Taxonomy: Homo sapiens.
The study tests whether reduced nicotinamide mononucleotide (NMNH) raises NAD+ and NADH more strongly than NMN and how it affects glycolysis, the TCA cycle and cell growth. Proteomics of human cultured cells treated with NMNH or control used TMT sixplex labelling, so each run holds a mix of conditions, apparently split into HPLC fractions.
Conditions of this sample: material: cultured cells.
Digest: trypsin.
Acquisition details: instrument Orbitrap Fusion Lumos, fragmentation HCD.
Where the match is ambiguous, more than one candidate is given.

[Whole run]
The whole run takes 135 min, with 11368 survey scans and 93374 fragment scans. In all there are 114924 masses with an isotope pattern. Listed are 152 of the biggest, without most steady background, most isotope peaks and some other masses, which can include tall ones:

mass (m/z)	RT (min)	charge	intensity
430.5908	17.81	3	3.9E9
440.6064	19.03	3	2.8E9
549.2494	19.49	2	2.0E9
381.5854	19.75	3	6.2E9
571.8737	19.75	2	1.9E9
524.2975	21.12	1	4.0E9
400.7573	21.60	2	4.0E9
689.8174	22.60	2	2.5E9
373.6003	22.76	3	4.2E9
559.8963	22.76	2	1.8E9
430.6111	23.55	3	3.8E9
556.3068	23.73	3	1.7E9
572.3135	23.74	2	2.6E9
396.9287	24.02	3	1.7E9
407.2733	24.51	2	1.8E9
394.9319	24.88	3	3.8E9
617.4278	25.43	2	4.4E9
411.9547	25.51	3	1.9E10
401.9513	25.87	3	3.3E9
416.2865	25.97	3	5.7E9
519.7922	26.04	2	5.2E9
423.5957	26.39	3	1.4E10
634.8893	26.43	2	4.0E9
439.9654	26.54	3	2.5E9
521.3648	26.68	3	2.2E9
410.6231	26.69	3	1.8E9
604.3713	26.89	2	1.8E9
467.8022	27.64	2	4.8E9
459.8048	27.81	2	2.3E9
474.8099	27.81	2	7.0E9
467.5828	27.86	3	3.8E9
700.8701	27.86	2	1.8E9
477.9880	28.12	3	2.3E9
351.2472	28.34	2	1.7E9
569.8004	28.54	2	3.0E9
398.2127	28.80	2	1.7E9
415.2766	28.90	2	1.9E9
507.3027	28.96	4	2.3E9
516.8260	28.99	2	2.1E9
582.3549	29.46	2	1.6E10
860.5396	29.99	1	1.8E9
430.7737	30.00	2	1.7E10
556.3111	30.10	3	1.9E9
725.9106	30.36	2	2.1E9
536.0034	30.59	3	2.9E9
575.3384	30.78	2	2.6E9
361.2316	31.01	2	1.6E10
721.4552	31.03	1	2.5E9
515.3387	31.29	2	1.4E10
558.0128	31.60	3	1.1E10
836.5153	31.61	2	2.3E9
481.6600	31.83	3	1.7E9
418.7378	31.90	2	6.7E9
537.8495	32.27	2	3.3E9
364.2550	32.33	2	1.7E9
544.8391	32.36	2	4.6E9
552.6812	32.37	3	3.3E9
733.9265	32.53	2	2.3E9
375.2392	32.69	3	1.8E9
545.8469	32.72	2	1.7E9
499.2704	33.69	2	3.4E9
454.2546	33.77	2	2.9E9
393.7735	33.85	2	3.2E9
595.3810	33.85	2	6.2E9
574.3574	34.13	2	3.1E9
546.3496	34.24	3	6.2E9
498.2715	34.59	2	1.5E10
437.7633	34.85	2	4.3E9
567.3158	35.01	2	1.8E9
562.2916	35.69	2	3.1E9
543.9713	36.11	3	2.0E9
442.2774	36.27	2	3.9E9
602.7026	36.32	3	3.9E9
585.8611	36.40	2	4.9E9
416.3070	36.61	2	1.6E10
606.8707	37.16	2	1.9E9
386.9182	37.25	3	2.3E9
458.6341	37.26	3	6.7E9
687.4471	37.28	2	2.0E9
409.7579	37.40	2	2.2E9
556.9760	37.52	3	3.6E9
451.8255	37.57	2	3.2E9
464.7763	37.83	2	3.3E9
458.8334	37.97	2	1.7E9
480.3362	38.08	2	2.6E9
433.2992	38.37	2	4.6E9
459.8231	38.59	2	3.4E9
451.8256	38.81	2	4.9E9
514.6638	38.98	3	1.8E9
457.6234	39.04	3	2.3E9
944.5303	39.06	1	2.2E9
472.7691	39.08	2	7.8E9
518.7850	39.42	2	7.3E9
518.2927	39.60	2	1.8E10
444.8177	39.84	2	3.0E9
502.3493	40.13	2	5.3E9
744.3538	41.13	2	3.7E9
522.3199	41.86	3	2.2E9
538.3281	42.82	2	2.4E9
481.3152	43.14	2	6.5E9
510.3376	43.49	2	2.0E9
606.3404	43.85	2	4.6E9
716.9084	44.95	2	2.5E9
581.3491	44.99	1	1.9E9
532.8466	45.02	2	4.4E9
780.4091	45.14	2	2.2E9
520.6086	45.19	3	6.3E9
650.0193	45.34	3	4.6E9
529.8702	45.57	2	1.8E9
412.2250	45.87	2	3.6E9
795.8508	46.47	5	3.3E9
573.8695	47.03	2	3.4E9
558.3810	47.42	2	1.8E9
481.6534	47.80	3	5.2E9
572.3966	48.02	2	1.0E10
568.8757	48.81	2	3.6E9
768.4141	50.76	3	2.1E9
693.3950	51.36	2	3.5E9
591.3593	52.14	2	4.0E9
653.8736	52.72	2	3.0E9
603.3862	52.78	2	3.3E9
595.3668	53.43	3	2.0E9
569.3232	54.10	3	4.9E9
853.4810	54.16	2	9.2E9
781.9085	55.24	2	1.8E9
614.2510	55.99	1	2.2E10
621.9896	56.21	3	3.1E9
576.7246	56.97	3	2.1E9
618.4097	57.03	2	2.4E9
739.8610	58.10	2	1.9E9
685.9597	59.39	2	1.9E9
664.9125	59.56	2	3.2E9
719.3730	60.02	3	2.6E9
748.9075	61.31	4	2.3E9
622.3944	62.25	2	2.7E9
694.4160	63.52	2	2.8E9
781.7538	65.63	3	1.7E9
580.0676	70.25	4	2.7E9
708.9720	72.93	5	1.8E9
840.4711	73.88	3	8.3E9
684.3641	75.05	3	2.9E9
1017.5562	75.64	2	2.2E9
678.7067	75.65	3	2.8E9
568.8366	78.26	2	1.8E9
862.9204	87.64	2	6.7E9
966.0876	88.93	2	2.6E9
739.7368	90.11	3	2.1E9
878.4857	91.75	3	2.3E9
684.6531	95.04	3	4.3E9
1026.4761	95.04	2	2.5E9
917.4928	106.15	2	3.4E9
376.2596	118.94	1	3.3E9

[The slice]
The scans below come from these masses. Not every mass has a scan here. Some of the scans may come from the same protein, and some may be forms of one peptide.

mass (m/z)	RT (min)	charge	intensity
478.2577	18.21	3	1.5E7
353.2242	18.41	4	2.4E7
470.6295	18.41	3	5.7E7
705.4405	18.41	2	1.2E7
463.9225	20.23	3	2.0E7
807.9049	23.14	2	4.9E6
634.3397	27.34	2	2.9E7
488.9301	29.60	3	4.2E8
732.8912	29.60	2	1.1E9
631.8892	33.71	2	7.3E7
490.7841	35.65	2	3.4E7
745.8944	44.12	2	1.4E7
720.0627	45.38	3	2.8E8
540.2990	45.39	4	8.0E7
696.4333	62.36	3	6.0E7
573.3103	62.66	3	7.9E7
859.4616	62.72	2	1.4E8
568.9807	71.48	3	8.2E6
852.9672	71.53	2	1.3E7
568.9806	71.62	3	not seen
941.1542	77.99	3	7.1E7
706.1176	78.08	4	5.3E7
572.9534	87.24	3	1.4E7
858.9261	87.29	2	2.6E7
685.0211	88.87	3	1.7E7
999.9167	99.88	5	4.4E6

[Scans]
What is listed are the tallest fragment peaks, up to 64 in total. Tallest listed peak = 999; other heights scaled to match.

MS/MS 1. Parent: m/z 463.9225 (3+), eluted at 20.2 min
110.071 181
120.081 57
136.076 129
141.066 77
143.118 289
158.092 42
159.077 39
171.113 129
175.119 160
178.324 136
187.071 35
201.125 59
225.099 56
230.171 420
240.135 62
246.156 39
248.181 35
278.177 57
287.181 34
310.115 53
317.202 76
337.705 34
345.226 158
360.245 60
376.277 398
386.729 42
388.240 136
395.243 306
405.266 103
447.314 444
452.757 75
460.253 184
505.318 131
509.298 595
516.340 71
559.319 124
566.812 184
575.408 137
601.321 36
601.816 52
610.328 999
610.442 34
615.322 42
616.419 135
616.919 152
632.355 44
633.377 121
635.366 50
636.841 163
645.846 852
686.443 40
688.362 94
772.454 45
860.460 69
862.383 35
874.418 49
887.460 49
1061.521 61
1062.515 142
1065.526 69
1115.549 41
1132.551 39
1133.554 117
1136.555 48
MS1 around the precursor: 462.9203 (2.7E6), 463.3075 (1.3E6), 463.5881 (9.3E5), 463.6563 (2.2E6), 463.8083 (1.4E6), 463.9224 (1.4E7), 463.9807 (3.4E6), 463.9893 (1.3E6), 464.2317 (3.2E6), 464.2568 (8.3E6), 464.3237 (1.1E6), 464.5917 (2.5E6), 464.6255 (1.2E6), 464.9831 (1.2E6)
Potential peptides:
1. SAK(tmt)GEEVDVAR	highly likely
Source protein: N(G),N(G)-dimethylarginine dimethylaminohydrolase 1 (DDAH1, O94760)
Annotated peaks: 230.171 is whole tag; 460.253 is y4; 175.119 is y1; 345.226 is y3; 559.319 is y5; 688.362 is y6; 141.066 is b2-H2O; 516.340 is b3; 278.177 is b4-H2O++; 874.418 is y8; 158.092 is y1-NH3; 246.156 is y2; 159.077 is b2; 287.181 is b4++

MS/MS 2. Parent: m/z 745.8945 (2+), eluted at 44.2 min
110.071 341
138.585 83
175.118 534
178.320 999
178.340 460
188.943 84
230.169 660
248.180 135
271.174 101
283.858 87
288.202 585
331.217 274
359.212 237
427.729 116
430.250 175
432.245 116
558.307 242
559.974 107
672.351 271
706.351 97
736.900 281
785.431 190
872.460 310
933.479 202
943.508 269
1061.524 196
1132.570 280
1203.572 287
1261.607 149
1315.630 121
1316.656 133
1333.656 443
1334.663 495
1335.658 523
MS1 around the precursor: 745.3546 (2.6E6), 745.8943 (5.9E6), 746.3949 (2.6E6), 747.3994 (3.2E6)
Potential peptides:
1. (tmt)-EAQNLSAMEIR	almost certain
Source protein: Isoleucine--tRNA ligase, mitochondrial (IARS2, Q9NSE4)
Annotated peaks: 230.169 is whole tag; 288.202 is y2; 175.118 is y1; 872.460 is b6; 1203.572 is b9; 736.900 is p-H2O++; 1132.570 is y10; 331.217 is a1; 672.351 is b4; 943.508 is b7; 558.307 is b3; 359.212 is b1; 933.479 is y8; 1061.524 is y9; 785.431 is b5; 430.250 is b2; 1316.656 is b10; 271.174 is y2-NH3; 706.351 is y6

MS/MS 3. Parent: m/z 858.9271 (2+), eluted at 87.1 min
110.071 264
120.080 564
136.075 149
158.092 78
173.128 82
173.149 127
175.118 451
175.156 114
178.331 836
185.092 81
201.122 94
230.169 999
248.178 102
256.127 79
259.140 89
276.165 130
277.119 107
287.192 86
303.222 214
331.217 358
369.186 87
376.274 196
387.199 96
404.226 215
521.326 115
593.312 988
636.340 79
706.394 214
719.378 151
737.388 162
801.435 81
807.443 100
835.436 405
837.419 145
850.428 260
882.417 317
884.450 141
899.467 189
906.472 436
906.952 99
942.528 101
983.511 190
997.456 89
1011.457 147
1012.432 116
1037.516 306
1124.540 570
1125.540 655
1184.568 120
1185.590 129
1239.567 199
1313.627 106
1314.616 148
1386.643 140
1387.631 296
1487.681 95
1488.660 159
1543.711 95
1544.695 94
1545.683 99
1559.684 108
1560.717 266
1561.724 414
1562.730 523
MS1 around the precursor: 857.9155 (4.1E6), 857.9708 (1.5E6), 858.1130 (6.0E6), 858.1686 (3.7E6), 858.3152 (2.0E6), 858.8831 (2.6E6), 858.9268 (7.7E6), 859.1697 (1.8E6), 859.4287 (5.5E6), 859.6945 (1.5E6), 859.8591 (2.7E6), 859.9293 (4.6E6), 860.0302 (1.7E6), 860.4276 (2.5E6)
Potential peptides:
1. (tmt)-TFDLEAMFEQTR	almost certain
Source protein: WD repeat-containing protein 70 (WDR70, Q9NW82)
Annotated peaks: 230.169 is whole tag; 593.312 is b3; 1125.540 is y9 13C; 1124.540 is y9; 120.080 is F immonium; 175.118 is y1; 906.472 is b6; 835.436 is b5; 331.217 is b1; 882.417 is y7; 1037.516 is b7; 404.226 is y3; 706.394 is b4; 303.222 is a1; 1239.567 is y10; 1011.457 is y8; 1386.643 is y11; 276.165 is y2; 1184.568 is b8; 277.119 is internal FE; 1313.627 is b9; 807.443 is a5; 387.199 is y3-NH3; 259.140 is y2-NH3; 158.092 is y1-NH3

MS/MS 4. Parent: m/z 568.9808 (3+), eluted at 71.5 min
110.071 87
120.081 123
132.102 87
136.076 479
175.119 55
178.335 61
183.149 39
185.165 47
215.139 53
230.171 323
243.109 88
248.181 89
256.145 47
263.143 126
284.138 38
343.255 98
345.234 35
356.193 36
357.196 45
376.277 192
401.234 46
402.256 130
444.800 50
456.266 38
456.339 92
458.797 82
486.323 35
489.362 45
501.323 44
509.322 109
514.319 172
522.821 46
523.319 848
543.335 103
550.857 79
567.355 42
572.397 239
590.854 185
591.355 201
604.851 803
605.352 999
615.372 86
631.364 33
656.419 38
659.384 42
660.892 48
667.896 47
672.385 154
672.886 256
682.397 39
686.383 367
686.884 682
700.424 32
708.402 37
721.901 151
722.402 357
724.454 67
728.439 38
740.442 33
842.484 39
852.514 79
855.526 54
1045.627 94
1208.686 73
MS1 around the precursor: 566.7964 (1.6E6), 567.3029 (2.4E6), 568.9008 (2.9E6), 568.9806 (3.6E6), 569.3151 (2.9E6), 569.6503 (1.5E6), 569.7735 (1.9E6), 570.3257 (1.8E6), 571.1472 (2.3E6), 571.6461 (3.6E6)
Potential peptides:
1. (tmt)-K(tmt)SEIEYYAML	almost certain
Source protein: Large ribosomal subunit protein eL30 (RPL30, P62888)
Annotated peaks: 605.352 is b6++ 13C; 523.319 is b5++; 604.851 is b6++; 136.076 is Y immonium; 686.383 is b7++; 230.171 is whole tag; 721.901 is b8++; 402.256 is b3++; 263.143 is y2; 1045.627 is b5; 132.102 is y1; 458.797 is b4++; 1208.686 is b6

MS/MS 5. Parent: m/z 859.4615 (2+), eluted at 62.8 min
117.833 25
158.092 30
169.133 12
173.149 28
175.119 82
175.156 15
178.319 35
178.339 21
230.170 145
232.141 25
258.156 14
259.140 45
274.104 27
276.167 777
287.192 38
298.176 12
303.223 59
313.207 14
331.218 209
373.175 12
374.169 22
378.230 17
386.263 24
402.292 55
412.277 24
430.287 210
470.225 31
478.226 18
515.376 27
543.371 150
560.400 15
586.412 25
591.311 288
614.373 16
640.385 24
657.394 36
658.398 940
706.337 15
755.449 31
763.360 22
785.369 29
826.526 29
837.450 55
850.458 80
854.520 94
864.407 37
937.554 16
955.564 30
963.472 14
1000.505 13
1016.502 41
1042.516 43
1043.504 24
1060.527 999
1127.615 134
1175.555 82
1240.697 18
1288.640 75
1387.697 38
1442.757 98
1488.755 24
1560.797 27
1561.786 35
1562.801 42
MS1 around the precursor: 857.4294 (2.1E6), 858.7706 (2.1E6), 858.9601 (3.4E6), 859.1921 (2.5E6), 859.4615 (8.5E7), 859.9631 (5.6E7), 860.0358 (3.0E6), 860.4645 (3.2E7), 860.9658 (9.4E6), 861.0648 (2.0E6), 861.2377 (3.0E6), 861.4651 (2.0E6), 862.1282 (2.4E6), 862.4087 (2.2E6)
Potential peptides:
1. (tmt)-TVLDPVTGDLSDTR	almost certain
Source protein: Splicing factor 3B subunit 3 (SF3B3, Q15393)
Annotated peaks: 1060.527 is y10; 658.398 is b4; 276.167 is y2; 591.311 is y5; 430.287 is b2; 331.218 is b1; 543.371 is b3; 230.170 is whole tag; 1127.615 is b9; 1442.757 is b12; 854.520 is b6; 175.119 is y1; 1175.555 is y11; 850.458 is p-H2O++; 1288.640 is y12; 303.223 is a1; 402.292 is a2; 259.140 is y2-NH3; 1042.516 is y10-H2O; 1387.697 is y13; 864.407 is y8; 755.449 is b5; 470.225 is internal PVTGD; 158.092 is y1-NH3; 955.564 is b7; 826.526 is a6; 274.104 is internal TGD; 515.376 is a3; 640.385 is b4-H2O; 1043.504 is y10-NH3; 412.277 is b2-H2O; 374.169 is y3-NH3; 763.360 is y7; 1240.697 is b10; 478.226 is y4; 937.554 is b7-H2O; 706.337 is y6; 963.472 is y9; 258.156 is y2-H2O; 298.176 is internal PVT; 373.175 is y7-H2O++

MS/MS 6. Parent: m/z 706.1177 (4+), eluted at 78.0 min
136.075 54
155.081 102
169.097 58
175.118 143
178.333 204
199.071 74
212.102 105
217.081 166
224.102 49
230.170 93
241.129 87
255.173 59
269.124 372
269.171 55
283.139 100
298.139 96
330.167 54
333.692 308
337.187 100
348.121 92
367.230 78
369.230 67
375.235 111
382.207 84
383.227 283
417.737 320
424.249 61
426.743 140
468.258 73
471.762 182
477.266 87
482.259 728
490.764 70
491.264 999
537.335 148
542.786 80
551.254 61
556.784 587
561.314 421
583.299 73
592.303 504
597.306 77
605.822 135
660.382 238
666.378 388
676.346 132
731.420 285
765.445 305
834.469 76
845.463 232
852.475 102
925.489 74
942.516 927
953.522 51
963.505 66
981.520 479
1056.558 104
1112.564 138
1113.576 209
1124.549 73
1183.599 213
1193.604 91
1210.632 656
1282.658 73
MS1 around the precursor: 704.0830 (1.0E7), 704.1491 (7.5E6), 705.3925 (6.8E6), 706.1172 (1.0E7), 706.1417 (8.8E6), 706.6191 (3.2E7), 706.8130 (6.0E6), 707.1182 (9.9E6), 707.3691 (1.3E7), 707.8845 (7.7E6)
Potential peptides:
1. (tmt)-HGLEVSEMAVSELPGNPNAVWTVR	almost certain
Source protein: Splicing factor 3B subunit 3 (SF3B3, Q15393)
Annotated peaks: 491.264 is b7++; 942.516 is y8; 482.259 is b7-H2O++; 1210.632 is y11; 556.784 is b8++; 592.303 is b9++; 981.520 is b7; 561.314 is y4; 666.378 is b4; 269.124 is internal PGN; 417.737 is b6-H2O++; 333.692 is b4++; 765.445 is b5; 731.420 is y6; 383.227 is b5++; 660.382 is y5; 845.463 is y7; 1183.599 is b9; 1113.576 is y10; 471.762 is y8++; 217.081 is internal SE; 537.335 is b3; 175.118 is y1; 426.743 is b6++; 1112.564 is b8; 605.822 is y11++; 676.346 is b11-H2O++; 375.235 is y3; 212.102 is internal NP; 1056.558 is y9; 155.081 is internal PG; 852.475 is b6; 283.139 is internal PNA; 230.170 is whole tag; 348.121 is internal SEM; 1193.604 is y11-NH3; 382.207 is internal LPGN; 367.230 is b1; 597.306 is y11-NH3++; 834.469 is b6-H2O; 199.071 is internal SE-H2O; 925.489 is y8-NH3; 583.299 is b9-H2O++; 1282.658 is b10; 963.505 is b7-H2O; 424.249 is b2; 551.254 is internal PGNPNA; 269.171 is b3++; 330.167 is internal SEL; 953.522 is a7

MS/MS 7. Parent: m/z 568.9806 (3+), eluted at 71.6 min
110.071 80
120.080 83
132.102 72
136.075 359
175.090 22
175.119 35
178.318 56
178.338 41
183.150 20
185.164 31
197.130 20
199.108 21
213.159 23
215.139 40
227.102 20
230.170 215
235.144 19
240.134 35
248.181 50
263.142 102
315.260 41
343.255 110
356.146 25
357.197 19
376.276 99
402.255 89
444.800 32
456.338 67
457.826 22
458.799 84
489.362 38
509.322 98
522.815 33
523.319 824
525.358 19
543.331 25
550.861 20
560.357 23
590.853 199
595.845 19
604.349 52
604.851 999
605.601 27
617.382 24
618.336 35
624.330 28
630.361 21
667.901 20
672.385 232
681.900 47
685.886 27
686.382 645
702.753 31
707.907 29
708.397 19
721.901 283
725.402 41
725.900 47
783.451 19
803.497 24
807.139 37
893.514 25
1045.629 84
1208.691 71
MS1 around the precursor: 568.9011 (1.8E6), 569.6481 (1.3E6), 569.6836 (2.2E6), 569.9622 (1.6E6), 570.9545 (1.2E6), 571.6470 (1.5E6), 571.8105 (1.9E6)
The same precursor as scan 4 and at about the same time. The peaks in common include that scan's b5, b5++, b6, b6++, b7++, b8++, y1 and y2.
Potential peptides:
1. (tmt)-K(tmt)SEIEYYAML	almost certain
Source protein: Large ribosomal subunit protein eL30 (RPL30, P62888)
Annotated peaks: 604.851 is b6++; 523.319 is b5++; 686.382 is b7++; 136.075 is Y immonium; 721.901 is b8++; 230.170 is whole tag; 263.142 is y2; 402.255 is b3++; 1045.629 is b5; 458.799 is b4++; 132.102 is y1; 1208.691 is b6; 803.497 is b3; 595.845 is b6-H2O++

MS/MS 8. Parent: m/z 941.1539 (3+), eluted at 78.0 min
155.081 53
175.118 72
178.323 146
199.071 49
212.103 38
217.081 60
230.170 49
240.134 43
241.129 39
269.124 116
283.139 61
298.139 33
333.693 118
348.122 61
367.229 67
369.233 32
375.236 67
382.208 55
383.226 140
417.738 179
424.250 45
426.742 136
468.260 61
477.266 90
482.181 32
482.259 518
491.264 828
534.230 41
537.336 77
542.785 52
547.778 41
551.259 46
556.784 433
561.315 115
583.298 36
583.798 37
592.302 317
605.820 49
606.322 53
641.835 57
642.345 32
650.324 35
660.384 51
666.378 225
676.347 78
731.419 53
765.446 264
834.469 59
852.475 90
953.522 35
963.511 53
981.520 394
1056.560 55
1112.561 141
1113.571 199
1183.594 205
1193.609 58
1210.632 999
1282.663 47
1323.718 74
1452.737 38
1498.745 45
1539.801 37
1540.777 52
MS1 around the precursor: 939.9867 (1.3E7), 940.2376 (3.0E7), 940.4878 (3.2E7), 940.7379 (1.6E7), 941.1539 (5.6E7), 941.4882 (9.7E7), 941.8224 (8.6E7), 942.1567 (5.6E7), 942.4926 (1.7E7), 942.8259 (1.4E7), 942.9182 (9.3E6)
The same neutral mass as scan 6, at another charge and at about the same time. Shared peaks include that scan's y3, y4, y5, y6, y9, y10, y11 and y11++.
Potential peptides:
1. (tmt)-HGLEVSEMAVSELPGNPNAVWTVR	almost certain
Source protein: Splicing factor 3B subunit 3 (SF3B3, Q15393)
Annotated peaks: 1210.632 is y11; 491.264 is b7++; 482.259 is b7-H2O++; 556.784 is b8++; 981.520 is b7; 592.302 is b9++; 765.446 is b5; 666.378 is b4; 1183.594 is b9; 1113.571 is y10; 417.738 is b6-H2O++; 1112.561 is b8; 383.226 is b5++; 426.742 is b6++; 333.693 is b4++; 269.124 is internal PGN; 561.315 is y4; 852.475 is b6; 676.347 is b11-H2O++; 537.336 is b3; 1323.718 is y12; 175.118 is y1; 367.229 is b1; 375.236 is y3; 283.139 is internal PNA; 348.122 is internal SEM; 217.081 is internal SE; 834.469 is b6-H2O; 1193.609 is y11-NH3; 641.835 is b10++; 382.208 is internal LPGN; 1056.560 is y9; 963.511 is b7-H2O; 731.419 is y6; 155.081 is internal PG; 606.322 is y11++ 13C; 660.384 is y5; 230.170 is whole tag; 605.820 is y11++; 199.071 is internal SE-H2O; 1282.663 is b10; 551.259 is internal PGNPNA; 1498.745 is b12; 424.250 is b2; 547.778 is b8-H2O++; 212.103 is internal NP; 583.798 is b9-H2O++ 13C; 1539.801 is y14; 583.298 is b9-H2O++; 953.522 is a7

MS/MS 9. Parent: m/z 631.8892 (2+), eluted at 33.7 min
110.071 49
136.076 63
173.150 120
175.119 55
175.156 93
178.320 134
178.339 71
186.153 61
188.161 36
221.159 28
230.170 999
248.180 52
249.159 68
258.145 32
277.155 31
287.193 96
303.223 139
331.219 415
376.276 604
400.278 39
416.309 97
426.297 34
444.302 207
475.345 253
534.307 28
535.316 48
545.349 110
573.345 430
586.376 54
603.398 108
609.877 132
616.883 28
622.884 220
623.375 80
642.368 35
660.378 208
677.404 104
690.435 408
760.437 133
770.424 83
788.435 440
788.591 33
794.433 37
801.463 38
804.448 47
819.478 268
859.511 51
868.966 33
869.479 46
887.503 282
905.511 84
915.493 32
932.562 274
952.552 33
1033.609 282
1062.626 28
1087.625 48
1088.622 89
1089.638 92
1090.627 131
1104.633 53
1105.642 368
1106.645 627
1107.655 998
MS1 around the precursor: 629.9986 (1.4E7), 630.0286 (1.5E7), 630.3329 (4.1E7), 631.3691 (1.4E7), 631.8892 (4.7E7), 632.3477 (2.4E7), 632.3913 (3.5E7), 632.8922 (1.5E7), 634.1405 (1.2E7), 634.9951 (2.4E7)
Potential peptides:
1. (tmt)-TLESQVK(tmt)	almost certain
Source protein: NIF3-like protein 1 (NIF3L1, Q9GZT8) (or a close relative)
Annotated peaks: 230.170 is whole tag; 376.276 is y1; 788.435 is b5; 573.345 is b3; 331.219 is b1; 690.435 is y4; 887.503 is b6; 932.562 is y6; 819.478 is y5; 475.345 is y2; 622.884 is p-H2O++; 660.378 is b4; 444.302 is b2; 303.223 is a1; 760.437 is a5; 545.349 is a3; 603.398 is y3; 416.309 is a2; 770.424 is b5-H2O; 623.375 is p-NH3++; 586.376 is y3-NH3; 859.511 is a6; 801.463 is y5-H2O; 642.368 is b4-H2O

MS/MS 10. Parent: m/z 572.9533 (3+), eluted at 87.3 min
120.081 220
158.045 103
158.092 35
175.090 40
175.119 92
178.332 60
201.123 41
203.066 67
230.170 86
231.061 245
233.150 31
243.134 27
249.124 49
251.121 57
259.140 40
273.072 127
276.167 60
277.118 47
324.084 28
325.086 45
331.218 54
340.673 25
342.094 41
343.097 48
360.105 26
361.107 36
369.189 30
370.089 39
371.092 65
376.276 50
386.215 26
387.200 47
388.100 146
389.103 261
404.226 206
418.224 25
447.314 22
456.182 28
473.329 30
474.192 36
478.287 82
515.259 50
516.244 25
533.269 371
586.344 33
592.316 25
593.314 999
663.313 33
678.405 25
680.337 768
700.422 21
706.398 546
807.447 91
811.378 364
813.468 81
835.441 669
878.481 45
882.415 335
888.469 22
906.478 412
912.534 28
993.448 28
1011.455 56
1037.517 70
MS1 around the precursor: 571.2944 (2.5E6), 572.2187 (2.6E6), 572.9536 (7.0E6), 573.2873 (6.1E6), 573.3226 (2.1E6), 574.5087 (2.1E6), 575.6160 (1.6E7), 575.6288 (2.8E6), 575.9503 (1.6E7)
Same neutral mass as scan 3, in a different charge state and at about the same time. Shared peaks include scan 3's b5, b6, b7, y1, y2, y3, y7 and y8.
Potential peptides:
1. (tmt)-TFDLEAMFEQTR	almost certain
Source protein: WD repeat-containing protein 70 (WDR70, Q9NW82)
Annotated peaks: 593.314 is b3; 680.337 is y5; 835.441 is b5; 706.398 is b4; 906.478 is b6; 533.269 is y4; 811.378 is y6; 882.415 is y7; 120.081 is F immonium; 404.226 is y3; 175.119 is y1; 807.447 is a5; 230.170 is whole tag; 478.287 is b2; 1037.517 is b7; 276.167 is y2; 1011.455 is y8; 331.218 is b1; 515.259 is y4-H2O; 249.124 is internal FE-CO; 277.118 is internal FE; 387.200 is y3-NH3; 878.481 is a6; 259.140 is y2-NH3; 158.092 is y1-NH3; 663.313 is y5-NH3; 993.448 is y8-H2O; 243.134 is internal LE; 386.215 is y3-H2O; 678.405 is a4; 516.244 is y4-NH3; 340.673 is y5++; 888.469 is b6-H2O

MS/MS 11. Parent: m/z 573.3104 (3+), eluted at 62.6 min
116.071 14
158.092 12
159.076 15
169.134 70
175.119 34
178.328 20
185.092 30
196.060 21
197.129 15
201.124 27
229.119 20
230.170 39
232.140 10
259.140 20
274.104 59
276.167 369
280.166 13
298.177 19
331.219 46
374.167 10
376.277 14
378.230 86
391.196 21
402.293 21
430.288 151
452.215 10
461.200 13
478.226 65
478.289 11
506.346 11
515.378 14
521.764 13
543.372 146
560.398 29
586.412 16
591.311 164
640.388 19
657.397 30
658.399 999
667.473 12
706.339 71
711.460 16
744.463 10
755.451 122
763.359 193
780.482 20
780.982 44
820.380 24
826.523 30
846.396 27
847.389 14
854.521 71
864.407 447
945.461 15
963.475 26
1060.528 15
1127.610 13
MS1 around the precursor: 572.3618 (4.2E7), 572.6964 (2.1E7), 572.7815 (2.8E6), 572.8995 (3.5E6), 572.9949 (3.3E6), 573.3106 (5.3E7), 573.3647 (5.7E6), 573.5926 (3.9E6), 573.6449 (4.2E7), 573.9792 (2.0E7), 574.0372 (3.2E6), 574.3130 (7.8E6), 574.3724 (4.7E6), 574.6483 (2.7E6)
Same neutral mass as scan 5, at another charge and at about the same time. Shared peaks include scan 5's y2, y4, y5, y6, y7, y8, y9 and y10.
Potential peptides:
1. (tmt)-TVLDPVTGDLSDTR	almost certain
Source protein: Splicing factor 3B subunit 3 (SF3B3, Q15393)
Annotated peaks: 658.399 is b4; 864.407 is y8; 276.167 is y2; 763.359 is y7; 591.311 is y5; 430.288 is b2; 543.372 is b3; 755.451 is b5; 854.521 is b6; 706.339 is y6; 169.134 is internal PV-CO; 478.226 is y4; 274.104 is internal TGD; 331.219 is b1; 230.170 is whole tag; 175.119 is y1; 826.523 is a6; 846.396 is y8-H2O; 201.124 is internal VT; 963.475 is y9; 391.196 is y3; 402.293 is a2; 259.140 is y2-NH3; 229.119 is internal LD; 298.177 is internal PVT; 640.388 is b4-H2O; 197.129 is internal PV; 159.076 is internal TG; 1060.528 is y10; 945.461 is y9-H2O; 515.378 is a3; 1127.610 is b9; 461.200 is y4-NH3; 521.764 is y10-H2O++; 280.166 is internal PVT-H2O; 158.092 is y1-NH3; 374.167 is y3-NH3

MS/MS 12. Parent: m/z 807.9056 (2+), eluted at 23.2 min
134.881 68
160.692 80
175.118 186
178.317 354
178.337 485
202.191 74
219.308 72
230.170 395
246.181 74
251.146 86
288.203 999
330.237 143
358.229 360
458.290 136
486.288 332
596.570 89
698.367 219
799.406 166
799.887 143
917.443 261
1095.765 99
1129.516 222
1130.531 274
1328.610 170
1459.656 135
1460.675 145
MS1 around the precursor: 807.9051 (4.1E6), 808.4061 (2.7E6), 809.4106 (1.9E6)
Potential peptides:
1. (tmt)-QQPDANQGSGDLR	highly likely
Source protein: S-adenosylmethionine decarboxylase proenzyme (AMD1, P17707)
Annotated peaks: 288.203 is y2; 230.170 is whole tag; 358.229 is b1; 486.288 is b2; 917.443 is y9; 1129.516 is y11; 698.367 is b4; 175.118 is y1; 330.237 is a1; 458.290 is a2

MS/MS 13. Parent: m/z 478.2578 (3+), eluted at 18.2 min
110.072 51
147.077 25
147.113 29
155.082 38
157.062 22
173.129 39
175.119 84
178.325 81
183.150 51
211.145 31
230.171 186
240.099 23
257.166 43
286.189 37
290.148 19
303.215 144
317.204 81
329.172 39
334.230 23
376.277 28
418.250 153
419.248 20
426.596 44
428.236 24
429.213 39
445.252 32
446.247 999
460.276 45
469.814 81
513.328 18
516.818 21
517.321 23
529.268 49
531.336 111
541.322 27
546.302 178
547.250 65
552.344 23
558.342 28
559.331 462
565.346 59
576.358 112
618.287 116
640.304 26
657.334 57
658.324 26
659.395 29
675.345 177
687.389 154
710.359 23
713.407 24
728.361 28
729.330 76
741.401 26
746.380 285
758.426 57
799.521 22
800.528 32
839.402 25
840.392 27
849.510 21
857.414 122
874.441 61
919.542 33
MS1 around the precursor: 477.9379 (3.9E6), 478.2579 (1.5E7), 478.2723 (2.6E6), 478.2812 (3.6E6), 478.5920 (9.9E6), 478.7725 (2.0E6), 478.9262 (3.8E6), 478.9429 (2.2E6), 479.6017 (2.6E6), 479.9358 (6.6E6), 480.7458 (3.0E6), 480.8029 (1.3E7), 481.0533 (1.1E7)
Potential peptides: no confident match

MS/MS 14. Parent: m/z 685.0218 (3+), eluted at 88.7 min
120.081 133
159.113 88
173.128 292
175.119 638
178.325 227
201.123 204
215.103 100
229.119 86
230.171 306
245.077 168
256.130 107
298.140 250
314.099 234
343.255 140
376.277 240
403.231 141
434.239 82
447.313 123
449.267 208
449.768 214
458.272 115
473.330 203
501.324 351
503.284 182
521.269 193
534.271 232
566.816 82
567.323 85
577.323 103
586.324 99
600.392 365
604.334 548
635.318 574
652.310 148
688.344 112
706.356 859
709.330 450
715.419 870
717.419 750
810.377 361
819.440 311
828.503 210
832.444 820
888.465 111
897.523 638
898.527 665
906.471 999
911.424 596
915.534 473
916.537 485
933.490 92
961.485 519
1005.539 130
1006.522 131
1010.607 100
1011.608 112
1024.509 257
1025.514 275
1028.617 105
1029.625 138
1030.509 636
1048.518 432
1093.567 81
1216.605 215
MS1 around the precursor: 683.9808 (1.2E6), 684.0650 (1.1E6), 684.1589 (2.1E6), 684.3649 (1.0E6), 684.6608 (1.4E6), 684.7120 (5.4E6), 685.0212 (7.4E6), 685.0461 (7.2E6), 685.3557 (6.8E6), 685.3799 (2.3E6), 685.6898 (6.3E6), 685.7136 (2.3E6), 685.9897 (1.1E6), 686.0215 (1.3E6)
Potential peptides:
1. (tmt)-LC(cam)TLDESVSLATMIDR	almost certain
Source protein: NIF3-like protein 1 (NIF3L1, Q9GZT8)
Annotated peaks: 906.471 is y8; 706.356 is y6; 832.444 is b5; 717.419 is b4; 175.119 is y1; 1030.509 is b7-H2O; 635.318 is y5; 604.334 is b3; 961.485 is b6; 1048.518 is b7; 819.440 is y7; 230.171 is whole tag; 173.128 is internal SL-CO; 534.271 is y4; 1216.605 is b9-H2O; 201.123 is internal SL; 503.284 is b2; 245.077 is internal DE; 403.231 is y3; 343.255 is b1; 1005.539 is y9; 688.344 is y6-H2O; 888.465 is y8-H2O; 586.324 is b3-H2O; 933.490 is a6; 229.119 is internal LD
Likely also present: (tmt)-TGIVDISILTTGMSATSR, charge 3, m/z 684.71; its peaks: 434.239 is y4; 501.324 is b3; 521.269 is y5; 600.392 is b4; 652.310 is y6; 709.330 is y7; 715.419 is b5; 810.377 is y8; 828.503 is b6; 911.424 is y9; 915.534 is b7; 1024.509 is y10; 1028.617 is b8

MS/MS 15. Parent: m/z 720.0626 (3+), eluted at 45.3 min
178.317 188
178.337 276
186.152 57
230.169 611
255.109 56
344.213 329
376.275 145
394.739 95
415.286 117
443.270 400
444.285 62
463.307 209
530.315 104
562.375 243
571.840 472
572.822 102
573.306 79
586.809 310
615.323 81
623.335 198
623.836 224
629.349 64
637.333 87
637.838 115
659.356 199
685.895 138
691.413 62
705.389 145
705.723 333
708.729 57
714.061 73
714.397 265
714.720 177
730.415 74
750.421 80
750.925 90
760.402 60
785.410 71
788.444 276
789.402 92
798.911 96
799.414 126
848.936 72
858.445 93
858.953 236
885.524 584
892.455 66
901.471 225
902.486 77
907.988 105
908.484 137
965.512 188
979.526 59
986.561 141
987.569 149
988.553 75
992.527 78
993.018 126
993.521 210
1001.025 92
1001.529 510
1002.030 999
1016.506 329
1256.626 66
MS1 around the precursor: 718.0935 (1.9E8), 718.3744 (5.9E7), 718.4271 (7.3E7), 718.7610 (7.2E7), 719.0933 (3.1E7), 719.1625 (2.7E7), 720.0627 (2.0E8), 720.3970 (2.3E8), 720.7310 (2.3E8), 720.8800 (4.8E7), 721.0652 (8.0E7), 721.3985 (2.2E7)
Potential peptides:
1. (tmt)-NVSEELDRTPPEVSK(tmt)	almost certain
Source protein: Splicing factor 3B subunit 3 (SF3B3, Q15393)
Annotated peaks: 230.169 is whole tag; 885.524 is y6; 571.840 is y8++; 443.270 is y6++; 344.213 is b1; 1016.506 is b7; 586.809 is b8++; 714.397 is p-NH3+++; 562.375 is y3; 901.471 is b6; 463.307 is y2; 659.356 is b4; 987.569 is y7 13C; 376.275 is y1; 986.561 is y7; 685.895 is y10++; 908.484 is y14++ 13C; 799.414 is b12++ 13C; 415.286 is a2; 637.838 is b9++ 13C; 907.988 is y14++; 530.315 is b3; 798.911 is b12++; 394.739 is y5++; 858.445 is y13++; 750.925 is y11++ 13C; 637.333 is b9++; 750.421 is y11++; 714.061 is p-H2O+++; 1256.626 is b9-NH3; 629.349 is y9++; 691.413 is y4

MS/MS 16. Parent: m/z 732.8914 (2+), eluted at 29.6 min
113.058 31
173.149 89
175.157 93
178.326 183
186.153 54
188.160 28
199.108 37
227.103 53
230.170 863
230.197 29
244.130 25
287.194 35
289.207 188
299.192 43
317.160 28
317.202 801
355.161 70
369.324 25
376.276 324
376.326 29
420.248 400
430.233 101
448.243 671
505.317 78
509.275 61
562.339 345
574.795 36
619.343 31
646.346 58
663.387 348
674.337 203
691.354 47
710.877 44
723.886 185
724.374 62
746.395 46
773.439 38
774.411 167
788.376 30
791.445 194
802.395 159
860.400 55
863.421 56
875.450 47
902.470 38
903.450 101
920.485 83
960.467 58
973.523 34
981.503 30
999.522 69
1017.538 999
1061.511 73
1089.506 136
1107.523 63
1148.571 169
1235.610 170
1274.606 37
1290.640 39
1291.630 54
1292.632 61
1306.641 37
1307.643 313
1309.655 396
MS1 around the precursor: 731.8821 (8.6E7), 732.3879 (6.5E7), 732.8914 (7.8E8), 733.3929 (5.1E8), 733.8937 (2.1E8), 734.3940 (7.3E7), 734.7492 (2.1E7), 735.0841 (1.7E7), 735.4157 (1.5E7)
Potential peptides:
1. (tmt)-SMPEQTGEK(tmt)	almost certain
Source protein: Large ribosomal subunit protein eL30 (RPL30, P62888)
Annotated peaks: 1017.538 is y7; 230.170 is whole tag; 317.202 is b1; 448.243 is b2; 420.248 is a2; 663.387 is y4; 562.339 is y3; 376.276 is y1; 674.337 is b4; 791.445 is y5; 289.207 is a1; 723.886 is p-H2O++; 1148.571 is y8; 774.411 is y5-NH3; 802.395 is b5; 1089.506 is b8; 903.450 is b6; 430.233 is b2-H2O; 920.485 is y6; 505.317 is y2; 1061.511 is a8; 355.161 is internal PEQ; 999.522 is y7-H2O; 724.374 is p-NH3++; 509.275 is y7++; 646.346 is a4; 960.467 is b7; 227.103 is internal PE; 875.450 is a6; 773.439 is y5-H2O; 902.470 is y6-H2O; 199.108 is internal PE-CO; 574.795 is y8++

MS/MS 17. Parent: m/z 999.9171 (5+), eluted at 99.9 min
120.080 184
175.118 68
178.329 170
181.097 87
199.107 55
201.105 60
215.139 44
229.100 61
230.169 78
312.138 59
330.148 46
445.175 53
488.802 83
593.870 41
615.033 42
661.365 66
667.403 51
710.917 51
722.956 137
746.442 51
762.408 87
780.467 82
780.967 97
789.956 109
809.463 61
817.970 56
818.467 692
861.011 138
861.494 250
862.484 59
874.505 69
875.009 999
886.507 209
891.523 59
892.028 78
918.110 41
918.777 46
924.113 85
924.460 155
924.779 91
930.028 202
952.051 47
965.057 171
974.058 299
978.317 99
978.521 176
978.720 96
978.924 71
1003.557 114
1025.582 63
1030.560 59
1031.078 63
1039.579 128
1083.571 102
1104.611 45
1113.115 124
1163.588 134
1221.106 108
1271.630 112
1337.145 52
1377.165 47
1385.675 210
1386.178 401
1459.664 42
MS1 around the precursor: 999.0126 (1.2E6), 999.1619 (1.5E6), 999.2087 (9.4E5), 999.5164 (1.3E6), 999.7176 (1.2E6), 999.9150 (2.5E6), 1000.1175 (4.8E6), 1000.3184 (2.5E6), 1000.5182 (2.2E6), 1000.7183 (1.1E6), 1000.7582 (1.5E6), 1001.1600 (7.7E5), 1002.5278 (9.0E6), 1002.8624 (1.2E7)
Potential peptides:
1. (tmt)-QFNK(tmt)PLFSASGLPTMFPMTDC(cam)C(cam)FSPDDK(tmt)LIVTGTSIQR picked at isotope +1	almost certain
Source protein: WD repeat-containing protein 70 (WDR70, Q9NW82)
Annotated peaks: 875.009 is b12++; 818.467 is b11++; 1386.178 is y22++ 13C; 974.058 is b14++; 1385.675 is y22++; 886.507 is y14++; 930.028 is y15++; 120.080 is F immonium; 965.057 is b14-H2O++; 722.956 is y11++; 1163.588 is y18++; 1039.579 is b15++; 1113.115 is b16++; 1003.557 is y16++; 1271.630 is y20++; 789.956 is b10++; 1221.106 is y19++; 1083.571 is y17++; 780.967 is y12++ 13C; 181.097 is internal PT-H2O; 762.408 is y7; 924.113 is y22+++; 488.802 is b4++; 780.467 is y12++; 230.169 is whole tag; 175.118 is y1; 661.365 is y6; 1031.078 is b15-NH3++; 229.100 is internal PM; 809.463 is b11-H2O++; 201.105 is internal PM-CO; 1030.560 is b15-H2O++; 312.138 is internal PTM-H2O; 199.107 is internal PT; 445.175 is internal PMTD; 1337.145 is y21++; 746.442 is b9++; 710.917 is b8++; 667.403 is b7++; 1377.165 is y22-NH3++; 330.148 is internal PTM; 1104.611 is b16-NH3++; 593.870 is b6++

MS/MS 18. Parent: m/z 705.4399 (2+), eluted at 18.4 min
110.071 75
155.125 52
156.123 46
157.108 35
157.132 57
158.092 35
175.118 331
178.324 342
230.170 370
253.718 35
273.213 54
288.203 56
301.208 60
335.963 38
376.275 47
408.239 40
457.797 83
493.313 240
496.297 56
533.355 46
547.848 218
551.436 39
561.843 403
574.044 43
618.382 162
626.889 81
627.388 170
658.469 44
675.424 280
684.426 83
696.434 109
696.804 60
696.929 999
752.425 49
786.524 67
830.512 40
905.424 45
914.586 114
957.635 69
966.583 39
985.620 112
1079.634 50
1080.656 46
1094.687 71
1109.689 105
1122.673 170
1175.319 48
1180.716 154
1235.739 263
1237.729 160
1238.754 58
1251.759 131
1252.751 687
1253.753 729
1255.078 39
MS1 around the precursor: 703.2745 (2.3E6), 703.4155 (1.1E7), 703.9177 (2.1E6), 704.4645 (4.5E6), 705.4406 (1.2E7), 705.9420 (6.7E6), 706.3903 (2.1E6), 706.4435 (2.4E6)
Potential peptides:
1. (tmt)-AK(tmt)QQAHLR	almost certain
Source protein: Cdc42-interacting protein 4 (TRIP10, Q15642)
Annotated peaks: 696.929 is p-NH3++; 561.843 is b6++; 230.170 is whole tag; 175.118 is y1; 1235.739 is b7; 493.313 is b5++; 1122.673 is b6; 618.382 is b7++; 914.586 is b4; 985.620 is b5; 696.434 is p-H2O++; 1109.689 is y7; 457.797 is b4++; 110.071 is H immonium; 1094.687 is a6; 786.524 is b3; 301.208 is b1; 288.203 is y2; 496.297 is y4; 273.213 is a1; 752.425 is y6; 658.469 is b2; 408.239 is y3-NH3; 157.108 is y1-H2O; 158.092 is y1-NH3

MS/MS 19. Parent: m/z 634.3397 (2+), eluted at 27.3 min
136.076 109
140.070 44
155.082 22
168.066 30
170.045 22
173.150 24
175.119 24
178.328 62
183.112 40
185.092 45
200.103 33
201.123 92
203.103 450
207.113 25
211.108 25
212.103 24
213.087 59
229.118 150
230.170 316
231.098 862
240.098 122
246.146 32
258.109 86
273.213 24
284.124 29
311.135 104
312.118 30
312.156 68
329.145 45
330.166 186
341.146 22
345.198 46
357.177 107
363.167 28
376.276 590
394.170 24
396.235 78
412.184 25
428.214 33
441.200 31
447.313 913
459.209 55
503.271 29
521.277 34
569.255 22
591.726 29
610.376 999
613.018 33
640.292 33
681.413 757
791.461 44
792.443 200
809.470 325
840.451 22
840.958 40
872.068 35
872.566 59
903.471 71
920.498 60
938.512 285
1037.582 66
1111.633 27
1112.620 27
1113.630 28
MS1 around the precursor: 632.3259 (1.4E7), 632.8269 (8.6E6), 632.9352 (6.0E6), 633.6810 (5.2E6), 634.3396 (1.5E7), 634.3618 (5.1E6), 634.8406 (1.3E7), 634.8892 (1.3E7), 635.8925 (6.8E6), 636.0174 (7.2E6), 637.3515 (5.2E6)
Potential peptides:
1. TEVEQAYAK(tmt)	almost certain
Source protein: Cdc42-interacting protein 4 (TRIP10, Q15642)
Annotated peaks: 610.376 is y3; 447.313 is y2; 231.098 is b2; 681.413 is y4; 376.276 is y1; 203.103 is a2; 809.470 is y5; 230.170 is whole tag; 938.512 is y6; 792.443 is y5-NH3; 330.166 is b3; 229.118 is internal EV; 240.098 is internal EQ-H2O; 136.076 is Y immonium; 357.177 is internal VEQ; 311.135 is internal EQA-H2O; 201.123 is internal EV-CO; 258.109 is internal EQ; 312.156 is b3-H2O; 1037.582 is y7; 920.498 is y6-H2O; 213.087 is b2-H2O; 459.209 is b4; 329.145 is internal EQA; 200.103 is internal QA; 428.214 is internal VEQA; 640.292 is b6-H2O; 441.200 is b4-H2O; 363.167 is internal QAY; 211.108 is internal EV-H2O; 569.255 is b5-H2O

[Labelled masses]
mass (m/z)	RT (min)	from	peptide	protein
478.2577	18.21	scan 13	not assigned	-
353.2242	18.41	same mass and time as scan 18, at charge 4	(tmt)-AK(tmt)QQAHLR	TRIP10
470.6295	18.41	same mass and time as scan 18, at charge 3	(tmt)-AK(tmt)QQAHLR	TRIP10
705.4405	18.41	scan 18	(tmt)-AK(tmt)QQAHLR	TRIP10
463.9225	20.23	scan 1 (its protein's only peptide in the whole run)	SAK(tmt)GEEVDVAR	DDAH1 (rests on one peptide)
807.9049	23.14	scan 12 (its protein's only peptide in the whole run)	(tmt)-QQPDANQGSGDLR	AMD1 (rests on one peptide)
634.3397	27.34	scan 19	TEVEQAYAK(tmt)	TRIP10
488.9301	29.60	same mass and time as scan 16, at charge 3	(tmt)-SMPEQTGEK(tmt)	RPL30
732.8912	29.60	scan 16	(tmt)-SMPEQTGEK(tmt)	RPL30
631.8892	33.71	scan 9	(tmt)-TLESQVK(tmt)	NIF3L1 (or a close relative)
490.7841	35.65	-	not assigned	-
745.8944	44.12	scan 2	(tmt)-EAQNLSAMEIR	IARS2
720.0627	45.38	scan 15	(tmt)-NVSEELDRTPPEVSK(tmt)	SF3B3
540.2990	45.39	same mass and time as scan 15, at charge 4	(tmt)-NVSEELDRTPPEVSK(tmt)	SF3B3
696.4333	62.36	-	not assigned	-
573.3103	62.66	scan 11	(tmt)-TVLDPVTGDLSDTR	SF3B3
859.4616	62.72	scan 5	(tmt)-TVLDPVTGDLSDTR	SF3B3
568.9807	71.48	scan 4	(tmt)-K(tmt)SEIEYYAML	RPL30
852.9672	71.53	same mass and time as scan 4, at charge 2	(tmt)-K(tmt)SEIEYYAML	RPL30
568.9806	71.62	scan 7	(tmt)-K(tmt)SEIEYYAML	RPL30
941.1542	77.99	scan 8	(tmt)-HGLEVSEMAVSELPGNPNAVWTVR	SF3B3
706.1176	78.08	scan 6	(tmt)-HGLEVSEMAVSELPGNPNAVWTVR	SF3B3
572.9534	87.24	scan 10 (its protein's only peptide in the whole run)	(tmt)-TFDLEAMFEQTR	WDR70 (rests on one peptide)
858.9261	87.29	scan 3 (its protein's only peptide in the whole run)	(tmt)-TFDLEAMFEQTR	WDR70 (rests on one peptide)
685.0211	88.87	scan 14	(tmt)-LC(cam)TLDESVSLATMIDR	NIF3L1
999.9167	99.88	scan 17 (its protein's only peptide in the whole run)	(tmt)-QFNK(tmt)PLFSASGLPTMFPMTDC(cam)C(cam)FSPDDK(tmt)LIVTGTSIQR picked at isotope +1	WDR70 (rests on one peptide)

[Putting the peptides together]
- Scans 3, 10 and 17: 2 peptides of WD repeat-containing protein 70 (WDR70, Q9NW82). These scans cover residues 36-47 and 409-446 of its 654 residues.
- Scans 4, 7 and 16: 2 peptides of Large ribosomal subunit protein eL30 (RPL30, P62888). These scans cover residues 57-66 and 107-115 of its 115 residues.
- Scans 5, 6, 8, 11 and 15: 3 peptides of Splicing factor 3B subunit 3 (SF3B3, Q15393). These scans cover residues 440-463, 677-690 and 1192-1206 of its 1217 residues.
- Scans 9 and 14: 2 peptides of NIF3-like protein 1 (NIF3L1, Q9GZT8). These scans cover residues 253-268 and 287-293 of its 377 residues. 1 of the peptides could also come from a close relative.
- Scans 18 and 19: 2 peptides of Cdc42-interacting protein 4 (TRIP10, Q15642). These scans cover residues 36-44 and 172-179 of its 601 residues.